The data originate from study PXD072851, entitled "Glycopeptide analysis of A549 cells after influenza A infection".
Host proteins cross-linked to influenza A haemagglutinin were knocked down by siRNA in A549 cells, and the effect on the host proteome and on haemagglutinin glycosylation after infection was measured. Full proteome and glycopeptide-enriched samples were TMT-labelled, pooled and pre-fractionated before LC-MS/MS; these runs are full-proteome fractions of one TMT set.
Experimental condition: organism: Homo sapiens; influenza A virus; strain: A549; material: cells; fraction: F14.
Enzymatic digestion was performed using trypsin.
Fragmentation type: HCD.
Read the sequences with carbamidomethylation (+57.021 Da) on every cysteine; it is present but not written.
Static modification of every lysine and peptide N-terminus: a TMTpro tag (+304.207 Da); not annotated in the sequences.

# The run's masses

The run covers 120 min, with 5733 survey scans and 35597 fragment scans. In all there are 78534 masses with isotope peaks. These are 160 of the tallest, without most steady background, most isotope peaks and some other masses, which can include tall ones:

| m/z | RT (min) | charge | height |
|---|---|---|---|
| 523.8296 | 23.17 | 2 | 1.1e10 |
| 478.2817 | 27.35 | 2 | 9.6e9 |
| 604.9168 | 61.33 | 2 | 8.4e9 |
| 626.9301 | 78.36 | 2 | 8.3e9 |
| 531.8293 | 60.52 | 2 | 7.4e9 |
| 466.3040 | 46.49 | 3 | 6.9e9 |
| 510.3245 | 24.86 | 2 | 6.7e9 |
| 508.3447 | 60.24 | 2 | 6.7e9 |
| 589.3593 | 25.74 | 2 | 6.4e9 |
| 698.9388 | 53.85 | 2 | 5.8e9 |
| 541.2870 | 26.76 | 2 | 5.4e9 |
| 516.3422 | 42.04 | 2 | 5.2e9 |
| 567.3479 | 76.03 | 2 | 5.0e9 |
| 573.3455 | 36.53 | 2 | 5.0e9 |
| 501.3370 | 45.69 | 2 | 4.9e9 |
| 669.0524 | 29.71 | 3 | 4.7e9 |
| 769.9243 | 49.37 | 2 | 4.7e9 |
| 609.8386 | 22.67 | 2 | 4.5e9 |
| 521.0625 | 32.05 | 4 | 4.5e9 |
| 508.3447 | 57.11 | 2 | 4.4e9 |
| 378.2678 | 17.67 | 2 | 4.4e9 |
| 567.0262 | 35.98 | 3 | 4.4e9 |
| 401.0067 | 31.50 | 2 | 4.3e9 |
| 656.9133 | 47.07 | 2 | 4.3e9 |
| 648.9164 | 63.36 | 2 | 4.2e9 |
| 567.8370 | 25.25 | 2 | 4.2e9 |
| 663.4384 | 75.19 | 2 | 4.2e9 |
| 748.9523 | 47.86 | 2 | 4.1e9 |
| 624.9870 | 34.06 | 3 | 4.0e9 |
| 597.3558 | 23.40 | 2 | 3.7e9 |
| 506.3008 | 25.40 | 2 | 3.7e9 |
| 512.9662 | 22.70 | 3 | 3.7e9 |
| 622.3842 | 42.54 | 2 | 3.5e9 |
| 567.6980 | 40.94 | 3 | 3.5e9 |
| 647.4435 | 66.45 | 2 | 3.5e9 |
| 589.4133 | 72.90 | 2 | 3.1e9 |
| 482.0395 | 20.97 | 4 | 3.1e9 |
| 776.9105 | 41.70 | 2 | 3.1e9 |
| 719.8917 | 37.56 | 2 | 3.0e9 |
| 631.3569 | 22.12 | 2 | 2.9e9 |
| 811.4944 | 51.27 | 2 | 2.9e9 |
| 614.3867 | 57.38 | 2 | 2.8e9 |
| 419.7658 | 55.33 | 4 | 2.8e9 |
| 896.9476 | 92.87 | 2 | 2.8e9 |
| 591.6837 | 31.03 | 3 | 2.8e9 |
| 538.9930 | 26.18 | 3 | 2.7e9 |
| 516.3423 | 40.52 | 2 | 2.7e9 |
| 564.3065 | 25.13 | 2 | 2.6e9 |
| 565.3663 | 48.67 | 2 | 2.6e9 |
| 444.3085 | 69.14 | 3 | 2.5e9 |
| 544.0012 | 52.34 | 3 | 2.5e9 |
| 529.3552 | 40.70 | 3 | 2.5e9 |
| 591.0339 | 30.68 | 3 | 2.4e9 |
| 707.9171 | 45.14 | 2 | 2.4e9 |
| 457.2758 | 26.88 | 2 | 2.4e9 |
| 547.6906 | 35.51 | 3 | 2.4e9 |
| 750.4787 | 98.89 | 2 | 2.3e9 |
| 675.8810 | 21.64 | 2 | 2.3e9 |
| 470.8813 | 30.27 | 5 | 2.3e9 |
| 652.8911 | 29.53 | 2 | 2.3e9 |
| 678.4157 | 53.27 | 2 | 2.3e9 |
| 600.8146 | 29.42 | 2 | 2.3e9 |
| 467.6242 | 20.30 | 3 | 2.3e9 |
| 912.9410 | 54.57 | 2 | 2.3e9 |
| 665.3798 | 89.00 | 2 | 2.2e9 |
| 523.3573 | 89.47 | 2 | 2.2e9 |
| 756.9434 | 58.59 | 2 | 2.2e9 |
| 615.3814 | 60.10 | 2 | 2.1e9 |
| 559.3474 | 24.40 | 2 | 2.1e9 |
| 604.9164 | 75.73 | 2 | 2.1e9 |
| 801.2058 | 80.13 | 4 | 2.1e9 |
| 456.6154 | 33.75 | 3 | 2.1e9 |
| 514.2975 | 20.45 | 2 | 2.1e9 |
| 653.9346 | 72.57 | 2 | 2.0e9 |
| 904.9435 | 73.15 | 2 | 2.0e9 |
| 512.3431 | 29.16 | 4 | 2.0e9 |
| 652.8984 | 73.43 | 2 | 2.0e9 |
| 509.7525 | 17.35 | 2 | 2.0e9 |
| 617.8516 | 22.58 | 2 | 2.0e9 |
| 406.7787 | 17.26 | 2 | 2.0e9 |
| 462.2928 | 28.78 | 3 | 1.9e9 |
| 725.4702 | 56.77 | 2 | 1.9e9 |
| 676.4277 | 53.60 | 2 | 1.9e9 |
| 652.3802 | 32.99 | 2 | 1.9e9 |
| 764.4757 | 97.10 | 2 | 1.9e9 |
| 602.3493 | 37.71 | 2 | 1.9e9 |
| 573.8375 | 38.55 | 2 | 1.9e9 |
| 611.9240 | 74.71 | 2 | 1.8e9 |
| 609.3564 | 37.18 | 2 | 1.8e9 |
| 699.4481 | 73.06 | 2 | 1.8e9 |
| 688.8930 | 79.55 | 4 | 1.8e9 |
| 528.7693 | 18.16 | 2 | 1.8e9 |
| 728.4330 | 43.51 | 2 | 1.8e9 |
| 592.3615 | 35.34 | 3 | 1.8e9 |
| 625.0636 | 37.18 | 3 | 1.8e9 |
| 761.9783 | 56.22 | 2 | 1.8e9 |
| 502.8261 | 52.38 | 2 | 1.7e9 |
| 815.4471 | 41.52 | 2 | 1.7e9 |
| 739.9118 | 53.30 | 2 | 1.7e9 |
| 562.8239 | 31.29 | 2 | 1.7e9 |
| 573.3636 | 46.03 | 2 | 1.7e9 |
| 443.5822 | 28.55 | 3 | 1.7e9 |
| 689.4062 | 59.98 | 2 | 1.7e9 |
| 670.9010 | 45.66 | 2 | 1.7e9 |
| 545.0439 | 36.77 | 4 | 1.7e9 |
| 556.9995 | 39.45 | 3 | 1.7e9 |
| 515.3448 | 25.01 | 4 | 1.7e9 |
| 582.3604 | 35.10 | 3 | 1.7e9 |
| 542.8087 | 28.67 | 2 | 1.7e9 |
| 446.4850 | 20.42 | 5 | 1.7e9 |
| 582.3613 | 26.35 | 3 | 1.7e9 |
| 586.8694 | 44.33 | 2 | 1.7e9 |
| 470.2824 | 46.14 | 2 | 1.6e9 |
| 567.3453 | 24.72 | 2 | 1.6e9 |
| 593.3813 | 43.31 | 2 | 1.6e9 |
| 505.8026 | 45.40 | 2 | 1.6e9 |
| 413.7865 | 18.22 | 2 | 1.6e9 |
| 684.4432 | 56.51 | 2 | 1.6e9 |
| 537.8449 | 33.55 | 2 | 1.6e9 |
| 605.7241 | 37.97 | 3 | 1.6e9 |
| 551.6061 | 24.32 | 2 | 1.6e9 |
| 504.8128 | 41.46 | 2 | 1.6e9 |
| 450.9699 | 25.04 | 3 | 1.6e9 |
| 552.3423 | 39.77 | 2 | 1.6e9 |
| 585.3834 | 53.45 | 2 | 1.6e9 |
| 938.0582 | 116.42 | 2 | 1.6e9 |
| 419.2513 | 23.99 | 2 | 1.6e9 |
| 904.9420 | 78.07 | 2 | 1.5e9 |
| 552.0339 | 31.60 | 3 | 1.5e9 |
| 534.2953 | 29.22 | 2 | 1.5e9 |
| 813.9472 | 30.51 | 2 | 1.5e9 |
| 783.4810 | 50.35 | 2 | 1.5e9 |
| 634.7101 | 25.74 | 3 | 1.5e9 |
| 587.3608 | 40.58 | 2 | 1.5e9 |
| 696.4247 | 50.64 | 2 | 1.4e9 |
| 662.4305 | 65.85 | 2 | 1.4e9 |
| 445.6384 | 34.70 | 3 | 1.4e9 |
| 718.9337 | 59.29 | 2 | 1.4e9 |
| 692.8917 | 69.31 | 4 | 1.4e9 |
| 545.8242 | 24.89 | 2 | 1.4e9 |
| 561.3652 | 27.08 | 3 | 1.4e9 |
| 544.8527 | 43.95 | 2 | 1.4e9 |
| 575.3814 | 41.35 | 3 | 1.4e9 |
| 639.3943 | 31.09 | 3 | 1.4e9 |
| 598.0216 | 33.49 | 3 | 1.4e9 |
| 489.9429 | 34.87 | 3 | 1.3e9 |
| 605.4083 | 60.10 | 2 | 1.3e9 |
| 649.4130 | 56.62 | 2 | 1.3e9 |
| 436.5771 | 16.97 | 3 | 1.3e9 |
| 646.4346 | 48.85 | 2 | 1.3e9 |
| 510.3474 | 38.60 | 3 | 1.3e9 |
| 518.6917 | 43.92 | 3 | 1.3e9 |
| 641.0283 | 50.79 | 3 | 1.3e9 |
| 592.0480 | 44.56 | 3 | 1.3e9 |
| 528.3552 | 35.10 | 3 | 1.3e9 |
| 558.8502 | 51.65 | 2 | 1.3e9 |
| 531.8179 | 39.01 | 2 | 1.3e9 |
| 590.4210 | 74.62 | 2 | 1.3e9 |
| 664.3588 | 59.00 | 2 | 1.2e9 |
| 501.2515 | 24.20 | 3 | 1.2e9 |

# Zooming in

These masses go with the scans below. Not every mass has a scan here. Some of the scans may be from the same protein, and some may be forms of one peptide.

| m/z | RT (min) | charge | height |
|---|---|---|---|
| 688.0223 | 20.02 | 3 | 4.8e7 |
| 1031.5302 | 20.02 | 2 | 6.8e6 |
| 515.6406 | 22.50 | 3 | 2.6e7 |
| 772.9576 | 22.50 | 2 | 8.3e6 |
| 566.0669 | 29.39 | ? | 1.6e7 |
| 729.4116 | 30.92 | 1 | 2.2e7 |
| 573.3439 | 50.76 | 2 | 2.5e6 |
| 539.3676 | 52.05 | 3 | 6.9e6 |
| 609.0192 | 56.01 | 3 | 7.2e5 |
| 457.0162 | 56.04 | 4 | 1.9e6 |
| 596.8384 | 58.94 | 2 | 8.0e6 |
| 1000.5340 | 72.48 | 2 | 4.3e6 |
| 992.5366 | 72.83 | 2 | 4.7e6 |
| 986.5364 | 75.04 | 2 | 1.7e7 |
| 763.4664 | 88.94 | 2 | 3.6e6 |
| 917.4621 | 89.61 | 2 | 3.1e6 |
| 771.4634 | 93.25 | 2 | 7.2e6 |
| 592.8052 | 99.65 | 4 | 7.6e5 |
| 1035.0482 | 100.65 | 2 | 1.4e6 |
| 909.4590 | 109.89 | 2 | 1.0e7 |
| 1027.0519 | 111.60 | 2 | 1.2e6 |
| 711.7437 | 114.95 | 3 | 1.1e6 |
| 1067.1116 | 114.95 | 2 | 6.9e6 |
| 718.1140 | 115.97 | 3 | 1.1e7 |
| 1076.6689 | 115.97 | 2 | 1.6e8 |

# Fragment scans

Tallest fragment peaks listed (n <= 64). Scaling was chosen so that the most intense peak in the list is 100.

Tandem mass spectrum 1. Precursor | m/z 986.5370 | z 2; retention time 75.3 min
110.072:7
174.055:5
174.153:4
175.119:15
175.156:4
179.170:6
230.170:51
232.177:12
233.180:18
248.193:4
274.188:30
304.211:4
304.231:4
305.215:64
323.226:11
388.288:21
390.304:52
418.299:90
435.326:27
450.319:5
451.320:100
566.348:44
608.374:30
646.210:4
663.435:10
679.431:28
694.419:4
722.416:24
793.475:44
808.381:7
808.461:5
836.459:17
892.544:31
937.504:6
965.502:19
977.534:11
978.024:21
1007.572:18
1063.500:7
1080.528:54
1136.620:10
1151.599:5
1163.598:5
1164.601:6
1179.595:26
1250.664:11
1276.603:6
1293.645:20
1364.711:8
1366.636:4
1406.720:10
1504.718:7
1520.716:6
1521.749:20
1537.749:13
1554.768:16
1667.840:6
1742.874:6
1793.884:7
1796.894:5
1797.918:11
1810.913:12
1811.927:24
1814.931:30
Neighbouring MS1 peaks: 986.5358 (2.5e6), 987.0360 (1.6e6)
Explained peaks: 451.320 y1 +K, 566.348 y2 +D, 679.431 y3 +L, 793.475 y4 +N, 892.544 y5 +V, 1007.572 y6 +D, 1136.620 y7 +E, 1250.664 y8 +N, 1364.711 y9 +N, 1554.768 y10 +W(kyn), 418.299 b1 +I, 608.374 b2 +W(kyn), 722.416 b3 +N, 836.459 b4 +N, 965.502 b5 +E, 1080.528 b6 +D, 1179.595 b7 +V, 1293.645 b8 +N, 1406.720 b9 +L, 1521.749 b10 +D, 1537.749 y10-NH3, 1063.500 b6-NH3, 1276.603 b8-NH3, 1504.718 b10-NH3, 390.304 a1, 694.419 a3, 808.461 a4, 937.504 a5, 1151.599 a7, 977.534 prec-H2O++, 978.024 prec-NH3++, 305.215 whole tag
Putative peptide: IW(kyn)NNEDVNLDK
Confidence: 90%
Source protein: Nucleolar protein 11 (NOL11, Q9H8H0)

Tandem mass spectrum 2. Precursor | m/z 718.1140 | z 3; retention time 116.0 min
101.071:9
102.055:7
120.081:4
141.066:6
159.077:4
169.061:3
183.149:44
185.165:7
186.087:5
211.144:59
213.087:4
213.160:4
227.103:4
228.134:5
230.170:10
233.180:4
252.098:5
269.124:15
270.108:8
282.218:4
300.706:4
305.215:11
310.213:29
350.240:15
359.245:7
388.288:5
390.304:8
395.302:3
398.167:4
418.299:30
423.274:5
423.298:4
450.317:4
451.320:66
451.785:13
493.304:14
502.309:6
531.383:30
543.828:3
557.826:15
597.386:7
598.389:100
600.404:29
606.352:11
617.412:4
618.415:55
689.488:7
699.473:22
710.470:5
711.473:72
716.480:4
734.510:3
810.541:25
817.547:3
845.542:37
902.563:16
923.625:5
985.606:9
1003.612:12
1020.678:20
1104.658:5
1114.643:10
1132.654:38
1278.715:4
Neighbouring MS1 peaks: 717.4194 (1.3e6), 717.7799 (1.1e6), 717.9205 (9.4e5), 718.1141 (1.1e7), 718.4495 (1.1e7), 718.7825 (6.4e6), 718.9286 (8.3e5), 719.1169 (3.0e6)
Explained peaks: 451.320 y1 +K, 598.389 y2 +F, 711.473 y3 +L, 810.541 y4 +V, 923.625 y5 +L, 1020.678 y6 +P, 418.299 b1 +I, 531.383 b2 +L, 618.415 b3 +S, 845.542 b5 +VQ, 902.563 b6 +G, 1003.612 b7 +T, 1132.654 b8 +E, 600.404 b3-H2O, 699.473 b4-H2O, 985.606 b7-H2O, 1114.643 b8-H2O, 390.304 a1, 817.547 a5, 1104.658 a8, 141.066 int(GT-H2O), 159.077 int(GT), 183.149 int(PL-CO), 185.165 int(LV-CO), 186.087 int(QG), 211.144 int(PL), 213.160 int(LV), 227.103 int(EP), 228.134 int(VQ), 310.213 int(PLV), 423.298 int(PLVL), 101.071 immonium Q, 102.055 immonium E, 120.081 immonium F, 305.215 whole tag
Putative peptide: ILSVQGTEPLVLFK
Confidence: 99%
Source protein: Nucleolar protein 11 (NOL11, Q9H8H0)

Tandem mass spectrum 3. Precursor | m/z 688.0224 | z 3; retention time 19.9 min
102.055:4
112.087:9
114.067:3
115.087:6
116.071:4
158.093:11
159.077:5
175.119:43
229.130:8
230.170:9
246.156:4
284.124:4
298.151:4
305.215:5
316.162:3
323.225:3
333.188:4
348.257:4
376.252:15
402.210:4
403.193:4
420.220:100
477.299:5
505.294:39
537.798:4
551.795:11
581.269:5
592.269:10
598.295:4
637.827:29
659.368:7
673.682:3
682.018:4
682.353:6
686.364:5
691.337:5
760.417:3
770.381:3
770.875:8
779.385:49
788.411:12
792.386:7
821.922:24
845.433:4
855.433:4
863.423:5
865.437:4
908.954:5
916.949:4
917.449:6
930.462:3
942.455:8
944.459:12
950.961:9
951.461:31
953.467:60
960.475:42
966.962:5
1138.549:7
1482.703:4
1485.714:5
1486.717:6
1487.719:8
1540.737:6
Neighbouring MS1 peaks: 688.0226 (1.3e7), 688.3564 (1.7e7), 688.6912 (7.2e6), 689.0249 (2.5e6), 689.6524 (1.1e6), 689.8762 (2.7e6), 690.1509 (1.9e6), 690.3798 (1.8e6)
Explained peaks: 175.119 y1 +R, 246.156 y2 +A, 333.188 y3 +S, 420.220 y4 +S, 592.269 y6 +GD, 691.337 y7 +V, 792.386 y8 +T, 863.423 y9 +A, 960.475 y10 +P, 637.827 y13++ +GTR, 779.385 y16++ +PGE, 376.252 b1 +A, 505.294 b2 +E, 659.368 b4 +PG, 788.411 b5 +E, 845.433 b6 +G, 551.795 b8++ +TR, 686.364 b11++ +PAT, 821.922 b14++ +VGD, 865.437 b15++ +S, 908.954 b16++ +S, 158.093 y1-NH3, 229.130 y2-NH3, 316.162 y3-NH3, 402.210 y4-H2O, 403.193 y4-NH3, 1540.737 y16-NH3, 770.381 y16-H2O++, 770.875 y16-NH3++, 348.257 a1, 477.299 a2, 760.417 a5, 682.018 prec-H2O+++, 159.077 int(GT), 284.124 int(EPG), 598.295 int(PGEGTR), 102.055 immonium E, 112.087 immonium R-NH3, 305.215 whole tag, 682.353 prec-H2O+++ M+1
Putative peptide: AEPGEGTRPATVGDSSAR
Confidence: 99%
Source protein: Death-inducer obliterator 1 (DIDO1, Q9BTC0)

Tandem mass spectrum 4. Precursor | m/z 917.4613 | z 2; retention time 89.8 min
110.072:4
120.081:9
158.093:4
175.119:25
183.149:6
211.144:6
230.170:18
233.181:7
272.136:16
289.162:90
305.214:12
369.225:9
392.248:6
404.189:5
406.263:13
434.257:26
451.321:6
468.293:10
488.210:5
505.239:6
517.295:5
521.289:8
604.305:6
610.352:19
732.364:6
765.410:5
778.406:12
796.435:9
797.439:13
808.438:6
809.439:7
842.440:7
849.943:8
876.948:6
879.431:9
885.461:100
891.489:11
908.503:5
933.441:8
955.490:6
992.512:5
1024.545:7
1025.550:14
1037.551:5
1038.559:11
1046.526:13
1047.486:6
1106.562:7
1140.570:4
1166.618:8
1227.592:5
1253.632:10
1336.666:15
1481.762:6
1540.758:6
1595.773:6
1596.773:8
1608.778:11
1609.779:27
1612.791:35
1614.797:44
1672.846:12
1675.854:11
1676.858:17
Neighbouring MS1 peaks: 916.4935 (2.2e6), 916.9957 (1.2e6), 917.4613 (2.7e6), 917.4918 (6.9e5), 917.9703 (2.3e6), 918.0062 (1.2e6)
Explained peaks: 175.119 y1 +R, 289.162 y2 +N, 404.189 y3 +D, 505.239 y4 +T, 604.305 y5 +V, 732.364 y6 +Q, 879.431 y7 +F, 992.512 y8 +L, 1106.562 y9 +N, 1253.632 y10 +F, 434.257 b1 +E, 955.490 b5, 158.093 y1-NH3, 272.136 y2-NH3, 488.210 y4-NH3, 1336.666 y11-CH4SO, 517.295 b2-CH4SO, 778.406 b4-CH4SO, 891.489 b5-CH4SO, 1038.559 b6-CH4SO, 1166.618 b7-CH4SO, 1481.762 b10-CH4SO, 406.263 a1, 885.461 prec-CH4SO++, 120.081 immonium F, 305.214 whole tag
Putative peptide: EM(ox)FNLFQVTDNR
Confidence: 99%
Source protein: Death-inducer obliterator 1 (DIDO1, Q9BTC0)

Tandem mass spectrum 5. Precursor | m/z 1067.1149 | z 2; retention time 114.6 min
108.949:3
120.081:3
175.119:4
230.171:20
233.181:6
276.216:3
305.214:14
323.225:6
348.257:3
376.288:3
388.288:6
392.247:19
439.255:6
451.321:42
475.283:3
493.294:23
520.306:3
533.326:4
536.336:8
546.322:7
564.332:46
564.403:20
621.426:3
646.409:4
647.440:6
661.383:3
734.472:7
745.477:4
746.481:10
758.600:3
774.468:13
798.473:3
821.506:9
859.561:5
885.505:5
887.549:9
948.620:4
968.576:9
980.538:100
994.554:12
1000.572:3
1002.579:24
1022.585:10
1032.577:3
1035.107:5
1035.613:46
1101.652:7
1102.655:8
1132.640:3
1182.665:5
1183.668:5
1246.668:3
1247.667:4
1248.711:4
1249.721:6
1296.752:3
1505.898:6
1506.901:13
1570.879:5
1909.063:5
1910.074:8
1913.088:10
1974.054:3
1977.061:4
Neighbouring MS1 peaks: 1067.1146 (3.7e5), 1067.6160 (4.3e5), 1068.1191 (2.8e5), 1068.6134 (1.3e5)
Explained peaks: 451.321 y1 +K, 564.403 y2 +L, 798.473 y4 +SM(ox), 885.505 y5 +S, 1032.577 y6 +F, 1246.668 y8 +DV, 392.247 b1 +S, 493.294 b2 +T, 564.332 b3 +A, 661.383 b4 +P, 774.468 b5 +L, 887.549 b6 +L, 1002.579 b7 +D, 1101.652 b8 +V, 1248.711 b9 +F, 647.440 y3-CH4SO, 734.472 y4-CH4SO, 821.506 y5-CH4SO, 968.576 y6-CH4SO, 1182.665 y8-CH4SO, 1505.898 y11-CH4SO, 475.283 b2-H2O, 546.322 b3-H2O, 536.336 a3, 859.561 a6, 1035.107 prec-CH4SO++, 439.255 int(PLLD), 120.081 immonium F, 305.214 whole tag, 1102.655 b8 M+1, 1183.668 y8-CH4SO M+1, 1247.667 y8 M+1, 1249.721 b9 M+1
Putative peptide: STAPLLDVFSSM(ox)LK
Confidence: 99%
Source protein: Death-inducer obliterator 1 (DIDO1, Q9BTC0)

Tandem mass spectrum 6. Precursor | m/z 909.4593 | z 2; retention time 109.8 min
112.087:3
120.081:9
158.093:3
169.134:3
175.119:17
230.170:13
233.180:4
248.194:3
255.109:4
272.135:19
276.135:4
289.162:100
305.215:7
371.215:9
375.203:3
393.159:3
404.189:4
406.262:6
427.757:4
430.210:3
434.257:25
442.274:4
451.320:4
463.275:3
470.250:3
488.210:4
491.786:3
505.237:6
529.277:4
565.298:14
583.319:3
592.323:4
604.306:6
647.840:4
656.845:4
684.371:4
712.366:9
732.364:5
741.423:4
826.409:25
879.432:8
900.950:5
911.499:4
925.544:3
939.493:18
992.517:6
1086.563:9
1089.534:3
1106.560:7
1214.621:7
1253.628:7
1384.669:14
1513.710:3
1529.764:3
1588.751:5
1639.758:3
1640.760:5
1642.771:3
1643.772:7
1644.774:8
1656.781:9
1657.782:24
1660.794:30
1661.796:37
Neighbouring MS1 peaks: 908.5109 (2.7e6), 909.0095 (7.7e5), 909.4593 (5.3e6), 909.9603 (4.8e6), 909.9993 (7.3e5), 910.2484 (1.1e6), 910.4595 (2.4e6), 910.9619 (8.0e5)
Compared with scan 4, the neutral mass is about 16.00 Da lighter. Shared peaks include that scan's y3, y4, y5, y6, y7, y8, y9 and y10. Shifted by that mass: that scan's b5 to 939.493.
Explained peaks: 175.119 y1 +R, 289.162 y2 +N, 404.189 y3 +D, 505.237 y4 +T, 604.306 y5 +V, 732.364 y6 +Q, 879.432 y7 +F, 992.517 y8 +L, 1106.560 y9 +N, 1253.628 y10 +F, 1384.669 y11 +M, 434.257 b1 +E, 565.298 b2 +M, 712.366 b3 +F, 826.409 b4 +N, 939.493 b5 +L, 1086.563 b6 +F, 1214.621 b7 +Q, 1529.764 b10 +VTD, 158.093 y1-NH3, 272.135 y2-NH3, 488.210 y4-NH3, 1089.534 y9-NH3, 406.262 a1, 684.371 a3, 911.499 a5, 900.950 prec-NH3++, 276.135 int(FQ), 375.203 int(FNL), 393.159 int(MFN), 112.087 immonium R-NH3, 120.081 immonium F, 305.215 whole tag
Putative peptide: EMFNLFQVTDNR
Confidence: 90%
Source protein: Death-inducer obliterator 1 (DIDO1, Q9BTC0)

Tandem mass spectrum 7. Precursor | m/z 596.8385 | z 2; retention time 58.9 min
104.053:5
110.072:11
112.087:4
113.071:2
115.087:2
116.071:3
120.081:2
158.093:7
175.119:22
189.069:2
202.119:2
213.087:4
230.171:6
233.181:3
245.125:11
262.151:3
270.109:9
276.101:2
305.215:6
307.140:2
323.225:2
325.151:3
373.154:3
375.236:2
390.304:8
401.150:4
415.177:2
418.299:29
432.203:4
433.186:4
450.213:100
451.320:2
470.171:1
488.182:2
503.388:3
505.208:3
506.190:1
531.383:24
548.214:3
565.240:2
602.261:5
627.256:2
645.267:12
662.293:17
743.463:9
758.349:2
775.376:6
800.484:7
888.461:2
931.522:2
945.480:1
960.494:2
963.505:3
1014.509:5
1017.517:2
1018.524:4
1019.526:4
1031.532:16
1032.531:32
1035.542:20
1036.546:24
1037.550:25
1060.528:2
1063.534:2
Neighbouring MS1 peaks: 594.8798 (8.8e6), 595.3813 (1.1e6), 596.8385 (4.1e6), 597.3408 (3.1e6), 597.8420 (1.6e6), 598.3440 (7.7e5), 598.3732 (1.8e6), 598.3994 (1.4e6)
Explained peaks: 175.119 y1 +R, 262.151 y2 +S, 450.213 y4 +GM, 565.240 y5 +D, 662.293 y6 +P, 775.376 y7 +I, 418.299 b1 +L, 531.383 b2 +I, 743.463 b4 +PD, 800.484 b5 +G, 931.522 b6 +M, 158.093 y1-NH3, 245.125 y2-NH3, 432.203 y4-H2O, 433.186 y4-NH3, 548.214 y5-NH3, 645.267 y6-NH3, 758.349 y7-NH3, 390.304 a1, 503.388 a2, 189.069 int(GM), 213.087 int(PD), 270.109 int(PDG), 276.101 int(GMS), 401.150 int(PDGM), 488.182 int(PDGMS), 104.053 immonium M, 112.087 immonium R-NH3, 305.215 whole tag
Putative peptide: LIPDGMSR
Confidence: 99%
Source protein: Protein furry homolog-like (FRYL, O94915)

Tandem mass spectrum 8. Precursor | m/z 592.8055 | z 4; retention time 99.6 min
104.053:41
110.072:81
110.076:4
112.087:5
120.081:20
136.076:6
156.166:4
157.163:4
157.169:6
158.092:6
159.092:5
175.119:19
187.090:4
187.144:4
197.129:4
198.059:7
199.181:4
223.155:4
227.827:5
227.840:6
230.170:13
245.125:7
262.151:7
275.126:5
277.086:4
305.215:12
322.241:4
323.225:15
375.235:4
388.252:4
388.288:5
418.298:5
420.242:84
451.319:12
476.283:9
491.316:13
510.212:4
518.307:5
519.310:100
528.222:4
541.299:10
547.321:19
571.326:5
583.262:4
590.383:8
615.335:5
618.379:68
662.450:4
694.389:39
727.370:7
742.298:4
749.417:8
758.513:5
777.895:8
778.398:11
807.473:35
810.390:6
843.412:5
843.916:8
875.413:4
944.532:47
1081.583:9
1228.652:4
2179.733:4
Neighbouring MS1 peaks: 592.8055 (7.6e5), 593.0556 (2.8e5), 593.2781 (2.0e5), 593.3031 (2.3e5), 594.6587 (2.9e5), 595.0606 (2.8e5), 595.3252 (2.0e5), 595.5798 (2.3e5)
Explained peaks: 175.119 y1 +R, 262.151 y2 +S, 375.235 y3 +L, 476.283 y4 +T, 547.321 y5 +A, 694.389 y6 +F, 807.473 y7 +I, 944.532 y8 +H, 1081.583 y9 +H, 541.299 y9++, 1228.652 y10 +F, 875.413 y14++, 420.242 b1 +D, 519.310 b2 +V, 618.379 b3 +V, 749.417 b4 +M, 158.092 y1-NH3, 245.125 y2-NH3, 727.370 y12-H2O++, 843.412 y14-CH4SO++, 491.316 a2, 590.383 a3, 275.126 int(HH), 277.086 int(M(ox)E), 528.222 int(ENFH), 104.053 immonium M, 110.072 immonium H, 112.087 immonium R-NH3, 120.081 immonium F, 305.215 whole tag, 843.916 y14-CH4SO++ M+1
Putative peptide: DVVMM(ox)ENFHHIFATLSR as its M+1 isotope
Confidence: 95%
Source protein: Exocyst complex component 1 (EXOC1, Q9NV70)

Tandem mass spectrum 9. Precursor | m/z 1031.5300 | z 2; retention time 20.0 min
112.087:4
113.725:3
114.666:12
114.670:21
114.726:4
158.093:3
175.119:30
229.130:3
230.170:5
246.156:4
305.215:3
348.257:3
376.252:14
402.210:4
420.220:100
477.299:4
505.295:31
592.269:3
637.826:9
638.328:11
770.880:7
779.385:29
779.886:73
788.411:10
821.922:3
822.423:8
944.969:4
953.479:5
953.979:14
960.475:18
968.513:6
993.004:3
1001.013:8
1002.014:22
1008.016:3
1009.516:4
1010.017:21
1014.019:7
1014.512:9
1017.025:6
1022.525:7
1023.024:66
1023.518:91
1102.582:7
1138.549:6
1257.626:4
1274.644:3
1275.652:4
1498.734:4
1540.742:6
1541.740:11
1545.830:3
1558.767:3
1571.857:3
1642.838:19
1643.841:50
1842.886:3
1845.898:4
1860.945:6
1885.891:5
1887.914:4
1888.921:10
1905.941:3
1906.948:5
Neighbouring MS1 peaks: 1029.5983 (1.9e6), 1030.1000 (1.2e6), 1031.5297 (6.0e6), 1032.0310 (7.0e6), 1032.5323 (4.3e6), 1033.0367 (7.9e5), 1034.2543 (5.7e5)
The same neutral mass as scan 3, at another charge and at about the same time. Recurring here: scan 3's b14++, y1, y2, y4, y6, y10, y13++ and y16++.
Explained peaks: 175.119 y1 +R, 246.156 y2 +A, 420.220 y4 +SS, 592.269 y6 +GD, 960.475 y10, 1274.644 y13 +GTR, 637.826 y13++, 779.385 y16++ +PGE, 376.252 b1 +A, 505.295 b2 +E, 788.411 b5 +PGE, 1102.582 b8 +GTR, 1642.838 b14, 821.922 b14++, 158.093 y1-NH3, 229.130 y2-NH3, 402.210 y4-H2O, 1257.626 y13-NH3, 1540.742 y16-NH3, 348.257 a1, 477.299 a2, 1022.525 prec-H2O++, 1023.024 prec-NH3++, 112.087 immonium R-NH3, 305.215 whole tag, 638.328 y13++ M+1, 1023.518 prec-NH3++ M+1, 1275.652 y13 M+1
Putative peptide: AEPGEGTRPATVGDSSAR
Confidence: 90%
Source protein: Death-inducer obliterator 1 (DIDO1, Q9BTC0)

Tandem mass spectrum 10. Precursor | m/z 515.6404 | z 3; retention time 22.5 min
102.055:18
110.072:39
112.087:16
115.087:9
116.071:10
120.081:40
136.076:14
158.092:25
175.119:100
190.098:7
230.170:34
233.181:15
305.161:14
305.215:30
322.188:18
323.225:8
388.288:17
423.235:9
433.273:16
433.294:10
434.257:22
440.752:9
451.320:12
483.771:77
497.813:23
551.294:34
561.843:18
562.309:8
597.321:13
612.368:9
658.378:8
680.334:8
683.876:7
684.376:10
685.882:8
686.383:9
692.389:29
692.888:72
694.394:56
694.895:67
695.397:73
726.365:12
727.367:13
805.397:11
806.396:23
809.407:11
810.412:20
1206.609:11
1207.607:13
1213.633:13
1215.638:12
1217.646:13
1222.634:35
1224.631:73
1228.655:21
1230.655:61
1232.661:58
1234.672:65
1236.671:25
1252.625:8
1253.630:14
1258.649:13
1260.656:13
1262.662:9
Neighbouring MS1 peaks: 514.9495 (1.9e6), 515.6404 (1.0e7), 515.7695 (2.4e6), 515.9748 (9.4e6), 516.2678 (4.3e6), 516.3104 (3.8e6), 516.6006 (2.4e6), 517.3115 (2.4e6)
Explained peaks: 175.119 y1 +R, 322.188 y2 +F, 423.235 y3 +T, 551.294 y4 +Q, 680.334 y5 +E, 433.273 b1 +Q, 433.294 b2++ +K, 497.813 b3++ +E, 561.843 b4++ +Q, 612.368 b5++ +T, 158.092 y1-NH3, 305.161 y2-NH3, 102.055 immonium E, 112.087 immonium R-NH3, 120.081 immonium F, 305.215 whole tag
Putative peptide: QKEQTFR
Confidence: 99%
Source protein: 2-hydroxyacyl-CoA lyase 2 (ILVBL, A1L0T0)

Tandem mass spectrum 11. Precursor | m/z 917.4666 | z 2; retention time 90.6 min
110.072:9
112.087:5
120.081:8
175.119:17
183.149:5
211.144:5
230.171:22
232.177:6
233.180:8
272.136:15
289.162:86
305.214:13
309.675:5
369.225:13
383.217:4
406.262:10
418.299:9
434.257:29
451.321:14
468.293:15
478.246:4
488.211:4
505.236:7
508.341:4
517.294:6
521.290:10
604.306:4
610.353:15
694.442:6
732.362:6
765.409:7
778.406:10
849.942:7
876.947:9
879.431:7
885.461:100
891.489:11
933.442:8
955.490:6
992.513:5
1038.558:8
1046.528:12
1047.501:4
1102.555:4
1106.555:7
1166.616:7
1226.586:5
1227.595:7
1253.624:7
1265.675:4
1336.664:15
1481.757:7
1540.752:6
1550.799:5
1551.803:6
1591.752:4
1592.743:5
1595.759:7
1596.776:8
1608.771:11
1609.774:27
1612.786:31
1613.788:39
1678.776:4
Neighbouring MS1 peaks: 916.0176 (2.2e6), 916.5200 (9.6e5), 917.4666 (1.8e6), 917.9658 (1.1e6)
Same precursor as scan 4. The peaks in common include that scan's y2, y4, y5, y6, y7, y8, y9 and y10.
Explained peaks: 175.119 y1 +R, 289.162 y2 +N, 505.236 y4 +TD, 604.306 y5 +V, 732.362 y6 +Q, 879.431 y7 +F, 992.513 y8 +L, 1106.555 y9 +N, 1253.624 y10 +F, 434.257 b1 +E, 955.490 b5, 1102.555 b6 +F, 272.136 y2-NH3, 488.211 y4-NH3, 1336.664 y11-CH4SO, 517.294 b2-CH4SO, 778.406 b4-CH4SO, 891.489 b5-CH4SO, 1038.558 b6-CH4SO, 1166.616 b7-CH4SO, 1481.757 b10-CH4SO, 406.262 a1, 885.461 prec-CH4SO++, 112.087 immonium R-NH3, 120.081 immonium F, 305.214 whole tag
Putative peptide: EM(ox)FNLFQVTDNR
Confidence: 90%
Source protein: Death-inducer obliterator 1 (DIDO1, Q9BTC0)

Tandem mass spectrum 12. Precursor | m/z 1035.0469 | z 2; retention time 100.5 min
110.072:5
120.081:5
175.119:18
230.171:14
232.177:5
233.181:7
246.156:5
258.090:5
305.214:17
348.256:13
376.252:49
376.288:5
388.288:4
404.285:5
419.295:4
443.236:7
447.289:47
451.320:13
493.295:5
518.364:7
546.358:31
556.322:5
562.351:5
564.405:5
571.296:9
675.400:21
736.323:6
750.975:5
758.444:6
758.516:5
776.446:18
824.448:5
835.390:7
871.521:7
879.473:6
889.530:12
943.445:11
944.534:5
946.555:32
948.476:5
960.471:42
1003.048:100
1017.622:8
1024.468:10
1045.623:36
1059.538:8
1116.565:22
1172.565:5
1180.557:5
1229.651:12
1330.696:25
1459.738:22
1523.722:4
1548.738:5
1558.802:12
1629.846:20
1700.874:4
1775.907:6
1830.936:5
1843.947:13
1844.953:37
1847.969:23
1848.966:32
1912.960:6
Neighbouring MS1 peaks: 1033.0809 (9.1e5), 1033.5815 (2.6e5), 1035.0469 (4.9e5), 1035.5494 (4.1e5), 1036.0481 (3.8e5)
Explained peaks: 175.119 y1 +R, 246.156 y2 +A, 1024.468 y9, 1180.557 y11 +GV, 1523.722 y14 +ETL, 376.252 b1 +A, 447.289 b2 +A, 546.358 b3 +V, 675.400 b4 +E, 776.446 b5 +T, 889.530 b6 +L, 946.555 b7 +G, 1045.623 b8 +V, 443.236 y5-CH4SO, 556.322 y6-CH4SO, 960.471 y9-CH4SO, 1059.538 y10-CH4SO, 1116.565 y11-CH4SO, 1229.651 y12-CH4SO, 1330.696 y13-CH4SO, 1459.738 y14-CH4SO, 1558.802 y15-CH4SO, 1629.846 y16-CH4SO, 758.444 b5-H2O, 871.521 b6-H2O, 348.256 a1, 419.295 a2, 518.364 a3, 1017.622 a8, 1003.048 prec-CH4SO++, 120.081 immonium F, 305.214 whole tag
Putative peptide: AAVETLGVPCFLGGM(ox)AR
Confidence: 99%
Source protein: 2-hydroxyacyl-CoA lyase 2 (ILVBL, A1L0T0)

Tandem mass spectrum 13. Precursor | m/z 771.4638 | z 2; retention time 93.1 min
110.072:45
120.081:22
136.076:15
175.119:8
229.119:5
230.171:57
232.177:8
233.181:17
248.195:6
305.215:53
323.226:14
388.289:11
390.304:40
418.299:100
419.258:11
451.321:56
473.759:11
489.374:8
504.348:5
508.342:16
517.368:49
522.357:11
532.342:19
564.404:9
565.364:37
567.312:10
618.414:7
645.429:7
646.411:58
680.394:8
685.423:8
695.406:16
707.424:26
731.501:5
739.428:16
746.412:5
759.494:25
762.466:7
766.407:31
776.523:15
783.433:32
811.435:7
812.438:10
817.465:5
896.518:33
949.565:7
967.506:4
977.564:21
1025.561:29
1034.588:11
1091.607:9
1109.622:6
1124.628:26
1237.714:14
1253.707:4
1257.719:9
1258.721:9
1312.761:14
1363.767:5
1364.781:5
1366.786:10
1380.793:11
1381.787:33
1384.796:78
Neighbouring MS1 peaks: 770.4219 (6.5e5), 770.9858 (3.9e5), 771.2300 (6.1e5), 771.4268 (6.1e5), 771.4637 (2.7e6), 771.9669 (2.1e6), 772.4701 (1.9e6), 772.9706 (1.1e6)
Explained peaks: 451.321 y1 +K, 508.342 y2 +G, 565.364 y3 +G, 783.433 y4 +W(diox), 896.518 y5 +L, 1025.561 y6 +E, 1124.628 y7 +V, 418.299 b1 +L, 517.368 b2 +V, 646.411 b3 +E, 759.494 b4 +L, 977.564 b5 +W(diox), 1034.588 b6 +G, 1091.607 b7 +G, 766.407 y4-NH3, 390.304 a1, 489.374 a2, 618.414 a3, 731.501 a4, 949.565 a5, 762.466 prec-H2O++, 229.119 int(VE), 305.215 whole tag
Putative peptide: LVELW(diox)GGK
Confidence: 90%
Source protein: Exportin-T (XPOT, O43592)

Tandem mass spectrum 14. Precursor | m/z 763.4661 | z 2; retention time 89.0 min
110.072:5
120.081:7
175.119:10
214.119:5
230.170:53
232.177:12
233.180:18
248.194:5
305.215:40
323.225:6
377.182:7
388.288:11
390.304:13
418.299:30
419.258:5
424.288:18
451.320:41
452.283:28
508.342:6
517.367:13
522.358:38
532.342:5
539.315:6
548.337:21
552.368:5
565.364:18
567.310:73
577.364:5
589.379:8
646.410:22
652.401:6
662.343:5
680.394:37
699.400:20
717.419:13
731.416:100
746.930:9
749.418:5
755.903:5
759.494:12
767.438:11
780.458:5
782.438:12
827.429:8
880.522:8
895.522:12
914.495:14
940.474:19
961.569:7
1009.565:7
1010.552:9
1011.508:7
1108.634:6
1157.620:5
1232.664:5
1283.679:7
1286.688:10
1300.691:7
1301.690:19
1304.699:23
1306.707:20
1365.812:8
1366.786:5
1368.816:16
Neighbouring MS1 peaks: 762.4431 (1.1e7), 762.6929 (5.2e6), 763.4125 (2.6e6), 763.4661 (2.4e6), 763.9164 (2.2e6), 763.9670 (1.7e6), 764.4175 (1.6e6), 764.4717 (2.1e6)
Relative to scan 13, this peptide measures about 16.00 Da lighter. Shared peaks include that scan's b1, b2, b3, b4, y1, y2 and y3. Shifted by that mass: that scan's b5 to 961.569, y4 to 767.438, y5 to 880.522, y6 to 1009.565, y7 to 1108.634.
Explained peaks: 451.320 y1 +K, 508.342 y2 +G, 565.364 y3 +G, 767.438 y4 +W(ox), 880.522 y5 +L, 1009.565 y6 +E, 1108.634 y7 +V, 418.299 b1 +L, 517.367 b2 +V, 646.410 b3 +E, 759.494 b4 +L, 961.569 b5 +W(ox), 548.337 y3-NH3, 390.304 a1, 305.215 whole tag
Putative peptide: LVELW(ox)GGK
Confidence: 90%
Source protein: Exportin-T (XPOT, O43592)

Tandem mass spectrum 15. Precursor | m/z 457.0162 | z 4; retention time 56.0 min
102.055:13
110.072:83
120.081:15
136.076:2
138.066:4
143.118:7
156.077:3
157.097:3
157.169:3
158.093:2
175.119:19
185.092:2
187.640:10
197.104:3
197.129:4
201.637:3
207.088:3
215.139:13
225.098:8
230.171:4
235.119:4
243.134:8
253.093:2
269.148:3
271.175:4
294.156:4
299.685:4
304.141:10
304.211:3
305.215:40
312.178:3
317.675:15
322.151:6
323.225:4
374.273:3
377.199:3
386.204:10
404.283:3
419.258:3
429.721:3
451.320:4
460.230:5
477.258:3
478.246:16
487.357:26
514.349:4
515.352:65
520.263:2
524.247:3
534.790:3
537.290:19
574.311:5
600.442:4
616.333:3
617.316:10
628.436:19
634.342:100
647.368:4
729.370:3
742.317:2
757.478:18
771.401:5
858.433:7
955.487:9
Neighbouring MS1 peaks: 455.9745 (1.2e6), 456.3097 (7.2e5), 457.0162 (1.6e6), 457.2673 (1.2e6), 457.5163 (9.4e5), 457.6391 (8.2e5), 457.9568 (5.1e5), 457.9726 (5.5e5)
Explained peaks: 175.119 y1 +R, 312.178 y2 +H, 537.290 y4 +PQ, 269.148 y4++, 634.342 y5 +P, 317.675 y5++, 771.401 y6 +H, 386.204 y6++, 858.433 y7 +S, 429.721 y7++, 955.487 y8 +P, 478.246 y8++, 534.790 y9++ +L, 515.352 b2 +PL, 628.436 b3 +L, 757.478 b4 +E, 158.093 y1-NH3, 520.263 y4-NH3, 617.316 y5-NH3, 374.273 a1, 487.357 a2, 600.442 a3, 157.097 int(PS-CO), 185.092 int(PS), 197.104 int(SH-CO), 207.088 int(SH-H2O), 215.139 int(LE-CO), 225.098 int(SH), 235.119 int(HP), 243.134 int(LE), 304.141 int(PSH-H2O), 322.151 int(PSH), 460.230 int(HPPQ), 102.055 immonium E, 110.072 immonium H, 305.215 whole tag
Putative peptide: PLLELPSHPPQHR
Confidence: 99%
Source protein: Death-inducer obliterator 1 (DIDO1, Q9BTC0)

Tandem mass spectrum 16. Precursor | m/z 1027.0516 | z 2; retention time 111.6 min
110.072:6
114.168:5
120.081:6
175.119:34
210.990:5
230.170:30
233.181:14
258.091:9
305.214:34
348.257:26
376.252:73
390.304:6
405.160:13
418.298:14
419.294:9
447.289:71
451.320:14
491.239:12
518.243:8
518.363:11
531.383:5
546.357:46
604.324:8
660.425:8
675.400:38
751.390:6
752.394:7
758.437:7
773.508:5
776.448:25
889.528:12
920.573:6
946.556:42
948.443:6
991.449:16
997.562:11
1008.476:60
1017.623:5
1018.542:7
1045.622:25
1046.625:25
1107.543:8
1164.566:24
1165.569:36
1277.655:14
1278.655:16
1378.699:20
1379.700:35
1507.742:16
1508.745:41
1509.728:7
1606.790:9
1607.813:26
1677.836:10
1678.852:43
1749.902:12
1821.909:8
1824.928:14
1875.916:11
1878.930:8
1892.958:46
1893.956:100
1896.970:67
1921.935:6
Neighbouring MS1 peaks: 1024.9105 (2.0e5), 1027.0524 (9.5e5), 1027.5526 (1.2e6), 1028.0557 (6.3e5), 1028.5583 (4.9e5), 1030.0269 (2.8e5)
Compared with scan 12, this peptide measures about 15.99 Da lighter. Shared peaks include that scan's b2, b3, b4, b5, b6, b7, b8 and y1. Moved by the same mass: scan 12's y9 to 1008.476, y11 to 1164.566, y14 to 1507.742.
Explained peaks: 175.119 y1 +R, 491.239 y5, 604.324 y6 +L, 751.390 y7 +F, 1008.476 y9 +PC, 1107.543 y10 +V, 1164.566 y11 +G, 1277.655 y12 +L, 1378.699 y13 +T, 1507.742 y14 +E, 1677.836 y16 +AV, 376.252 b1 +A, 447.289 b2 +A, 546.357 b3 +V, 675.400 b4 +E, 776.448 b5 +T, 889.528 b6 +L, 946.556 b7 +G, 1045.622 b8 +V, 991.449 y9-NH3, 758.437 b5-H2O, 348.257 a1, 419.294 a2, 518.363 a3, 1017.623 a8, 1018.542 prec-NH3++, 258.091 int(PC), 405.160 int(PCF), 518.243 int(PCFL), 120.081 immonium F, 305.214 whole tag, 1046.625 b8 M+1, 1278.655 y12 M+1
Putative peptide: AAVETLGVPCFLGGMAR
Confidence: 99%
Source protein: 2-hydroxyacyl-CoA lyase 2 (ILVBL, A1L0T0)

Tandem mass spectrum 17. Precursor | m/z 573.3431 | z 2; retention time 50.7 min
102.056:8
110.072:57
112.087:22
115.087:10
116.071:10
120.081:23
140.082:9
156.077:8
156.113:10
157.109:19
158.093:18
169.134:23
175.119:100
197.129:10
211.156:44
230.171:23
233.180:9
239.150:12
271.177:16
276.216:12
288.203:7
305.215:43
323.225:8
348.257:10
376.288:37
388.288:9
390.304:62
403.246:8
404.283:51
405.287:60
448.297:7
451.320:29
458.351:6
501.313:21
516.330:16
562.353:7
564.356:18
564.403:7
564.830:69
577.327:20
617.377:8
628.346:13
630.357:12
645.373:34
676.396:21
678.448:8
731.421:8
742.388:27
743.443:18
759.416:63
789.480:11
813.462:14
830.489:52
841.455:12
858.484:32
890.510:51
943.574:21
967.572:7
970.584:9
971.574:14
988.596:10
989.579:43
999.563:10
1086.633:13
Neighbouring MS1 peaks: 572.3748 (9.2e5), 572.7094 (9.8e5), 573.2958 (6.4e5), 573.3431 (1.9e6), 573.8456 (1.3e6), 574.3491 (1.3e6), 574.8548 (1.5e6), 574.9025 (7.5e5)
Explained peaks: none
Putative peptide: no confident match

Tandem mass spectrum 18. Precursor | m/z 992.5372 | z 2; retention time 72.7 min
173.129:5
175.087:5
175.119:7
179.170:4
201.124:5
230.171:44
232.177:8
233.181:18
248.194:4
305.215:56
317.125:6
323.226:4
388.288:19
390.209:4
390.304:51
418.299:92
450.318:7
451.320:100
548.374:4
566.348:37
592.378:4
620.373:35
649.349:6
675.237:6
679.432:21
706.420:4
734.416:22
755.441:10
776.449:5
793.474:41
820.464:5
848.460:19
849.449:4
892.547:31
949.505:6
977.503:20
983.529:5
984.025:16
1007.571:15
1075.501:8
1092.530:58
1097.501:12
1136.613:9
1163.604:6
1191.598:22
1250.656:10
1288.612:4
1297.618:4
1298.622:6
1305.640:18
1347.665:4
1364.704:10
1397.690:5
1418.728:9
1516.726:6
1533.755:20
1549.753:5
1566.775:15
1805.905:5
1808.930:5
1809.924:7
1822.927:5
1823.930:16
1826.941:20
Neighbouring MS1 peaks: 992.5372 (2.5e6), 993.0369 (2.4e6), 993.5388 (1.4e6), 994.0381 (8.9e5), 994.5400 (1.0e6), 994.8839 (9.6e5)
Against scan 1, this peptide measures about 12.00 Da heavier. Shared peaks include scan 1's y2, y3, y4, y5, y6, y7, y8 and y9. Shifted by that mass: scan 1's b2 to 620.373, b3 to 734.416, b4 to 848.460, b5 to 977.503, b6 to 1092.530.
Explained peaks: 451.320 y1 +K, 566.348 y2 +D, 679.432 y3 +L, 793.474 y4 +N, 892.547 y5 +V, 1007.571 y6 +D, 1136.613 y7 +E, 1250.656 y8 +N, 1364.704 y9 +N, 1566.775 y10 +W(ox), 418.299 b1 +I, 620.373 b2 +W(ox), 734.416 b3 +N, 848.460 b4 +N, 977.503 b5 +E, 1092.530 b6 +D, 1191.598 b7 +V, 1305.640 b8 +N, 1418.728 b9 +L, 1533.755 b10 +D, 776.449 y4-NH3, 1347.665 y9-NH3, 1549.753 y10-NH3, 1075.501 b6-NH3, 1288.612 b8-NH3, 1516.726 b10-NH3, 390.304 a1, 592.378 a2, 706.420 a3, 820.464 a4, 949.505 a5, 1163.604 a7, 983.529 prec-H2O++, 984.025 prec-NH3++, 317.125 int(W(ox)N), 305.215 whole tag
Putative peptide: IW(ox)NNEDVNLDK
Confidence: 90%
Source protein: Nucleolar protein 11 (NOL11, Q9H8H0)

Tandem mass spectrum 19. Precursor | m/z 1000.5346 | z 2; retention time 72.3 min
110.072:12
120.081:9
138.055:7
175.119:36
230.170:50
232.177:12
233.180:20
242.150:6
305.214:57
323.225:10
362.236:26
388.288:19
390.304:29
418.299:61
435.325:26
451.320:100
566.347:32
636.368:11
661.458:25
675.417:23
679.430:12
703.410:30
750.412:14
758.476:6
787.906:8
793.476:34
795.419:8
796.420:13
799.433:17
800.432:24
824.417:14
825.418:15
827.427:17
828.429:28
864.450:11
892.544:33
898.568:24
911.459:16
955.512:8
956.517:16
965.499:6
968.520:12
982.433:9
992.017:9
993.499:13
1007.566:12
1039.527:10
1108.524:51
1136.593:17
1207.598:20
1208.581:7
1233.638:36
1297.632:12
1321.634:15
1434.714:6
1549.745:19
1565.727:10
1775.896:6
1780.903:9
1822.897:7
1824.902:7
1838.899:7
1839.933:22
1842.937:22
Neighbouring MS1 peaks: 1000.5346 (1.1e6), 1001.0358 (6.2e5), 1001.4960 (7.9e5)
Against scan 18, the neutral mass is about 15.99 Da heavier. Shared peaks include that scan's b1, y1, y2, y3, y4, y5 and y6. Shifted by that mass: that scan's b2 to 636.368, b3 to 750.412, b4 to 864.450, b5 to 993.499, b6 to 1108.524.
Explained peaks: 451.320 y1 +K, 566.347 y2 +D, 679.430 y3 +L, 793.476 y4 +N, 892.544 y5 +V, 1007.566 y6 +D, 418.299 b1 +I, 636.368 b2 +W(diox), 750.412 b3 +N, 864.450 b4 +N, 993.499 b5 +E, 1108.524 b6 +D, 1207.598 b7 +V, 1321.634 b8 +N, 1434.714 b9 +L, 1549.745 b10 +D, 1233.638 y8-NH3, 390.304 a1, 965.499 a5, 992.017 prec-NH3++, 305.214 whole tag
Putative peptide: IW(diox)NNEDVNLDK
Confidence: 90%
Source protein: Nucleolar protein 11 (NOL11, Q9H8H0)

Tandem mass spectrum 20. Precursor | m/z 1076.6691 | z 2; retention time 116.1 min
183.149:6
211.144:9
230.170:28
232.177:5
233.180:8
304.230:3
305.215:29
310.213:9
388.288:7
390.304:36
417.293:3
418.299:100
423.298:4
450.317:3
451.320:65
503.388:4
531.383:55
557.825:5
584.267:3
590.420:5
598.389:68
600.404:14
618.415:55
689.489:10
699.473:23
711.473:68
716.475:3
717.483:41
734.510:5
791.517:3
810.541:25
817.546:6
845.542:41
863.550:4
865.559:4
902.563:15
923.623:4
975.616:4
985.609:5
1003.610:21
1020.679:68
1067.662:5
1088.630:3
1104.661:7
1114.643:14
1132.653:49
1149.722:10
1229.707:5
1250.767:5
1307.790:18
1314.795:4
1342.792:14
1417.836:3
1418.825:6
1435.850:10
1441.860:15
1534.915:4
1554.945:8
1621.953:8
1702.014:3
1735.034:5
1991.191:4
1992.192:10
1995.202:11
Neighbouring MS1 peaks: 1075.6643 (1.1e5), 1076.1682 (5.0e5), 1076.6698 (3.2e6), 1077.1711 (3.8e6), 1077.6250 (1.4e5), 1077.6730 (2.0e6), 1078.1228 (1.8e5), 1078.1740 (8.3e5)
Same neutral mass as scan 2, in a different charge state and at about the same time. The peaks in common include scan 2's b7, b8, y1, y2, y3, y4, y5 and y6.
Explained peaks: 451.320 y1 +K, 598.389 y2 +F, 711.473 y3 +L, 810.541 y4 +V, 923.623 y5 +L, 1020.679 y6 +P, 1149.722 y7 +E, 1250.767 y8 +T, 1307.790 y9 +G, 1435.850 y10 +Q, 1534.915 y11 +V, 1621.953 y12 +S, 1735.034 y13 +L, 418.299 b1 +I, 531.383 b2 +L, 618.415 b3 +S, 717.483 b4 +V, 845.542 b5 +Q, 902.563 b6 +G, 1003.610 b7 +T, 1132.653 b8 +E, 1229.707 b9 +P, 1342.792 b10 +L, 1441.860 b11 +V, 1554.945 b12 +L, 1702.014 b13 +F, 1417.836 y10-H2O, 1418.825 y10-NH3, 600.404 b3-H2O, 699.473 b4-H2O, 985.609 b7-H2O, 1114.643 b8-H2O, 390.304 a1, 503.388 a2, 590.420 a3, 689.489 a4, 817.546 a5, 975.616 a7, 1104.661 a8, 1314.795 a10, 1067.662 prec-H2O++, 183.149 int(PL-CO), 211.144 int(PL), 310.213 int(PLV), 423.298 int(PLVL), 305.215 whole tag
Putative peptide: ILSVQGTEPLVLFK
Confidence: 99%
Source protein: Nucleolar protein 11 (NOL11, Q9H8H0)

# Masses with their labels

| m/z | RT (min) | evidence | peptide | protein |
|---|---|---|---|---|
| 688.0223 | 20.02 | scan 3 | AEPGEGTRPATVGDSSAR | DIDO1 |
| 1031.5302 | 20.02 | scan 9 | AEPGEGTRPATVGDSSAR | DIDO1 |
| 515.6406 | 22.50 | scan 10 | QKEQTFR | ILVBL |
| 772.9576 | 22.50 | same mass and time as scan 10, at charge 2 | QKEQTFR | ILVBL |
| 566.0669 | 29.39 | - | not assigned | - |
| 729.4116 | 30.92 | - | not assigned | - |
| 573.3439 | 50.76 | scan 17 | not assigned | - |
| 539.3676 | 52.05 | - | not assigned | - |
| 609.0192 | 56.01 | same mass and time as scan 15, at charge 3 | PLLELPSHPPQHR | DIDO1 |
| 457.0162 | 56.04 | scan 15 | PLLELPSHPPQHR | DIDO1 |
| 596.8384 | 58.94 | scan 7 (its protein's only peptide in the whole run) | LIPDGMSR | FRYL (rests on one peptide) |
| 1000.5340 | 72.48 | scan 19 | IW(diox)NNEDVNLDK | NOL11 |
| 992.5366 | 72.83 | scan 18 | IW(ox)NNEDVNLDK | NOL11 |
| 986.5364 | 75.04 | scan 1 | IW(kyn)NNEDVNLDK | NOL11 |
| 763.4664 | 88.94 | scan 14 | LVELW(ox)GGK | XPOT |
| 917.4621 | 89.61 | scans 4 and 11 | EM(ox)FNLFQVTDNR | DIDO1 |
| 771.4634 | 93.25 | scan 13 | LVELW(diox)GGK | XPOT |
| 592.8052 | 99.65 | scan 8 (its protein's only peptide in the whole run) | DVVMM(ox)ENFHHIFATLSR as its M+1 isotope | EXOC1 (rests on one peptide) |
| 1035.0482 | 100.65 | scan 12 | AAVETLGVPCFLGGM(ox)AR | ILVBL |
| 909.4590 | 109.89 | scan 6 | EMFNLFQVTDNR | DIDO1 |
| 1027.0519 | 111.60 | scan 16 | AAVETLGVPCFLGGMAR | ILVBL |
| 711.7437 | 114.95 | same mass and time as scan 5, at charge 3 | STAPLLDVFSSM(ox)LK | DIDO1 |
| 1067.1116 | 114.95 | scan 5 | STAPLLDVFSSM(ox)LK | DIDO1 |
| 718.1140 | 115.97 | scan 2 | ILSVQGTEPLVLFK | NOL11 |
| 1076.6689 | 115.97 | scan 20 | ILSVQGTEPLVLFK | NOL11 |

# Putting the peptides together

- Scans 1, 2, 18, 19 and 20: 2 peptides of Nucleolar protein 11 (NOL11, Q9H8H0). These scans cover residues 89-99 and 112-125 of its 719 residues.
- Scans 3, 4, 5, 6, 9, 11 and 15: 4 peptides of Death-inducer obliterator 1 (DIDO1, Q9BTC0). These scans cover residues 709-720, 825-838, 1636-1653 and 2025-2037 of its 2240 residues.
- Scans 10, 12 and 16: 2 peptides of 2-hydroxyacyl-CoA lyase 2 (ILVBL, A1L0T0). These scans cover residues 306-322 and 428-434 of its 632 residues.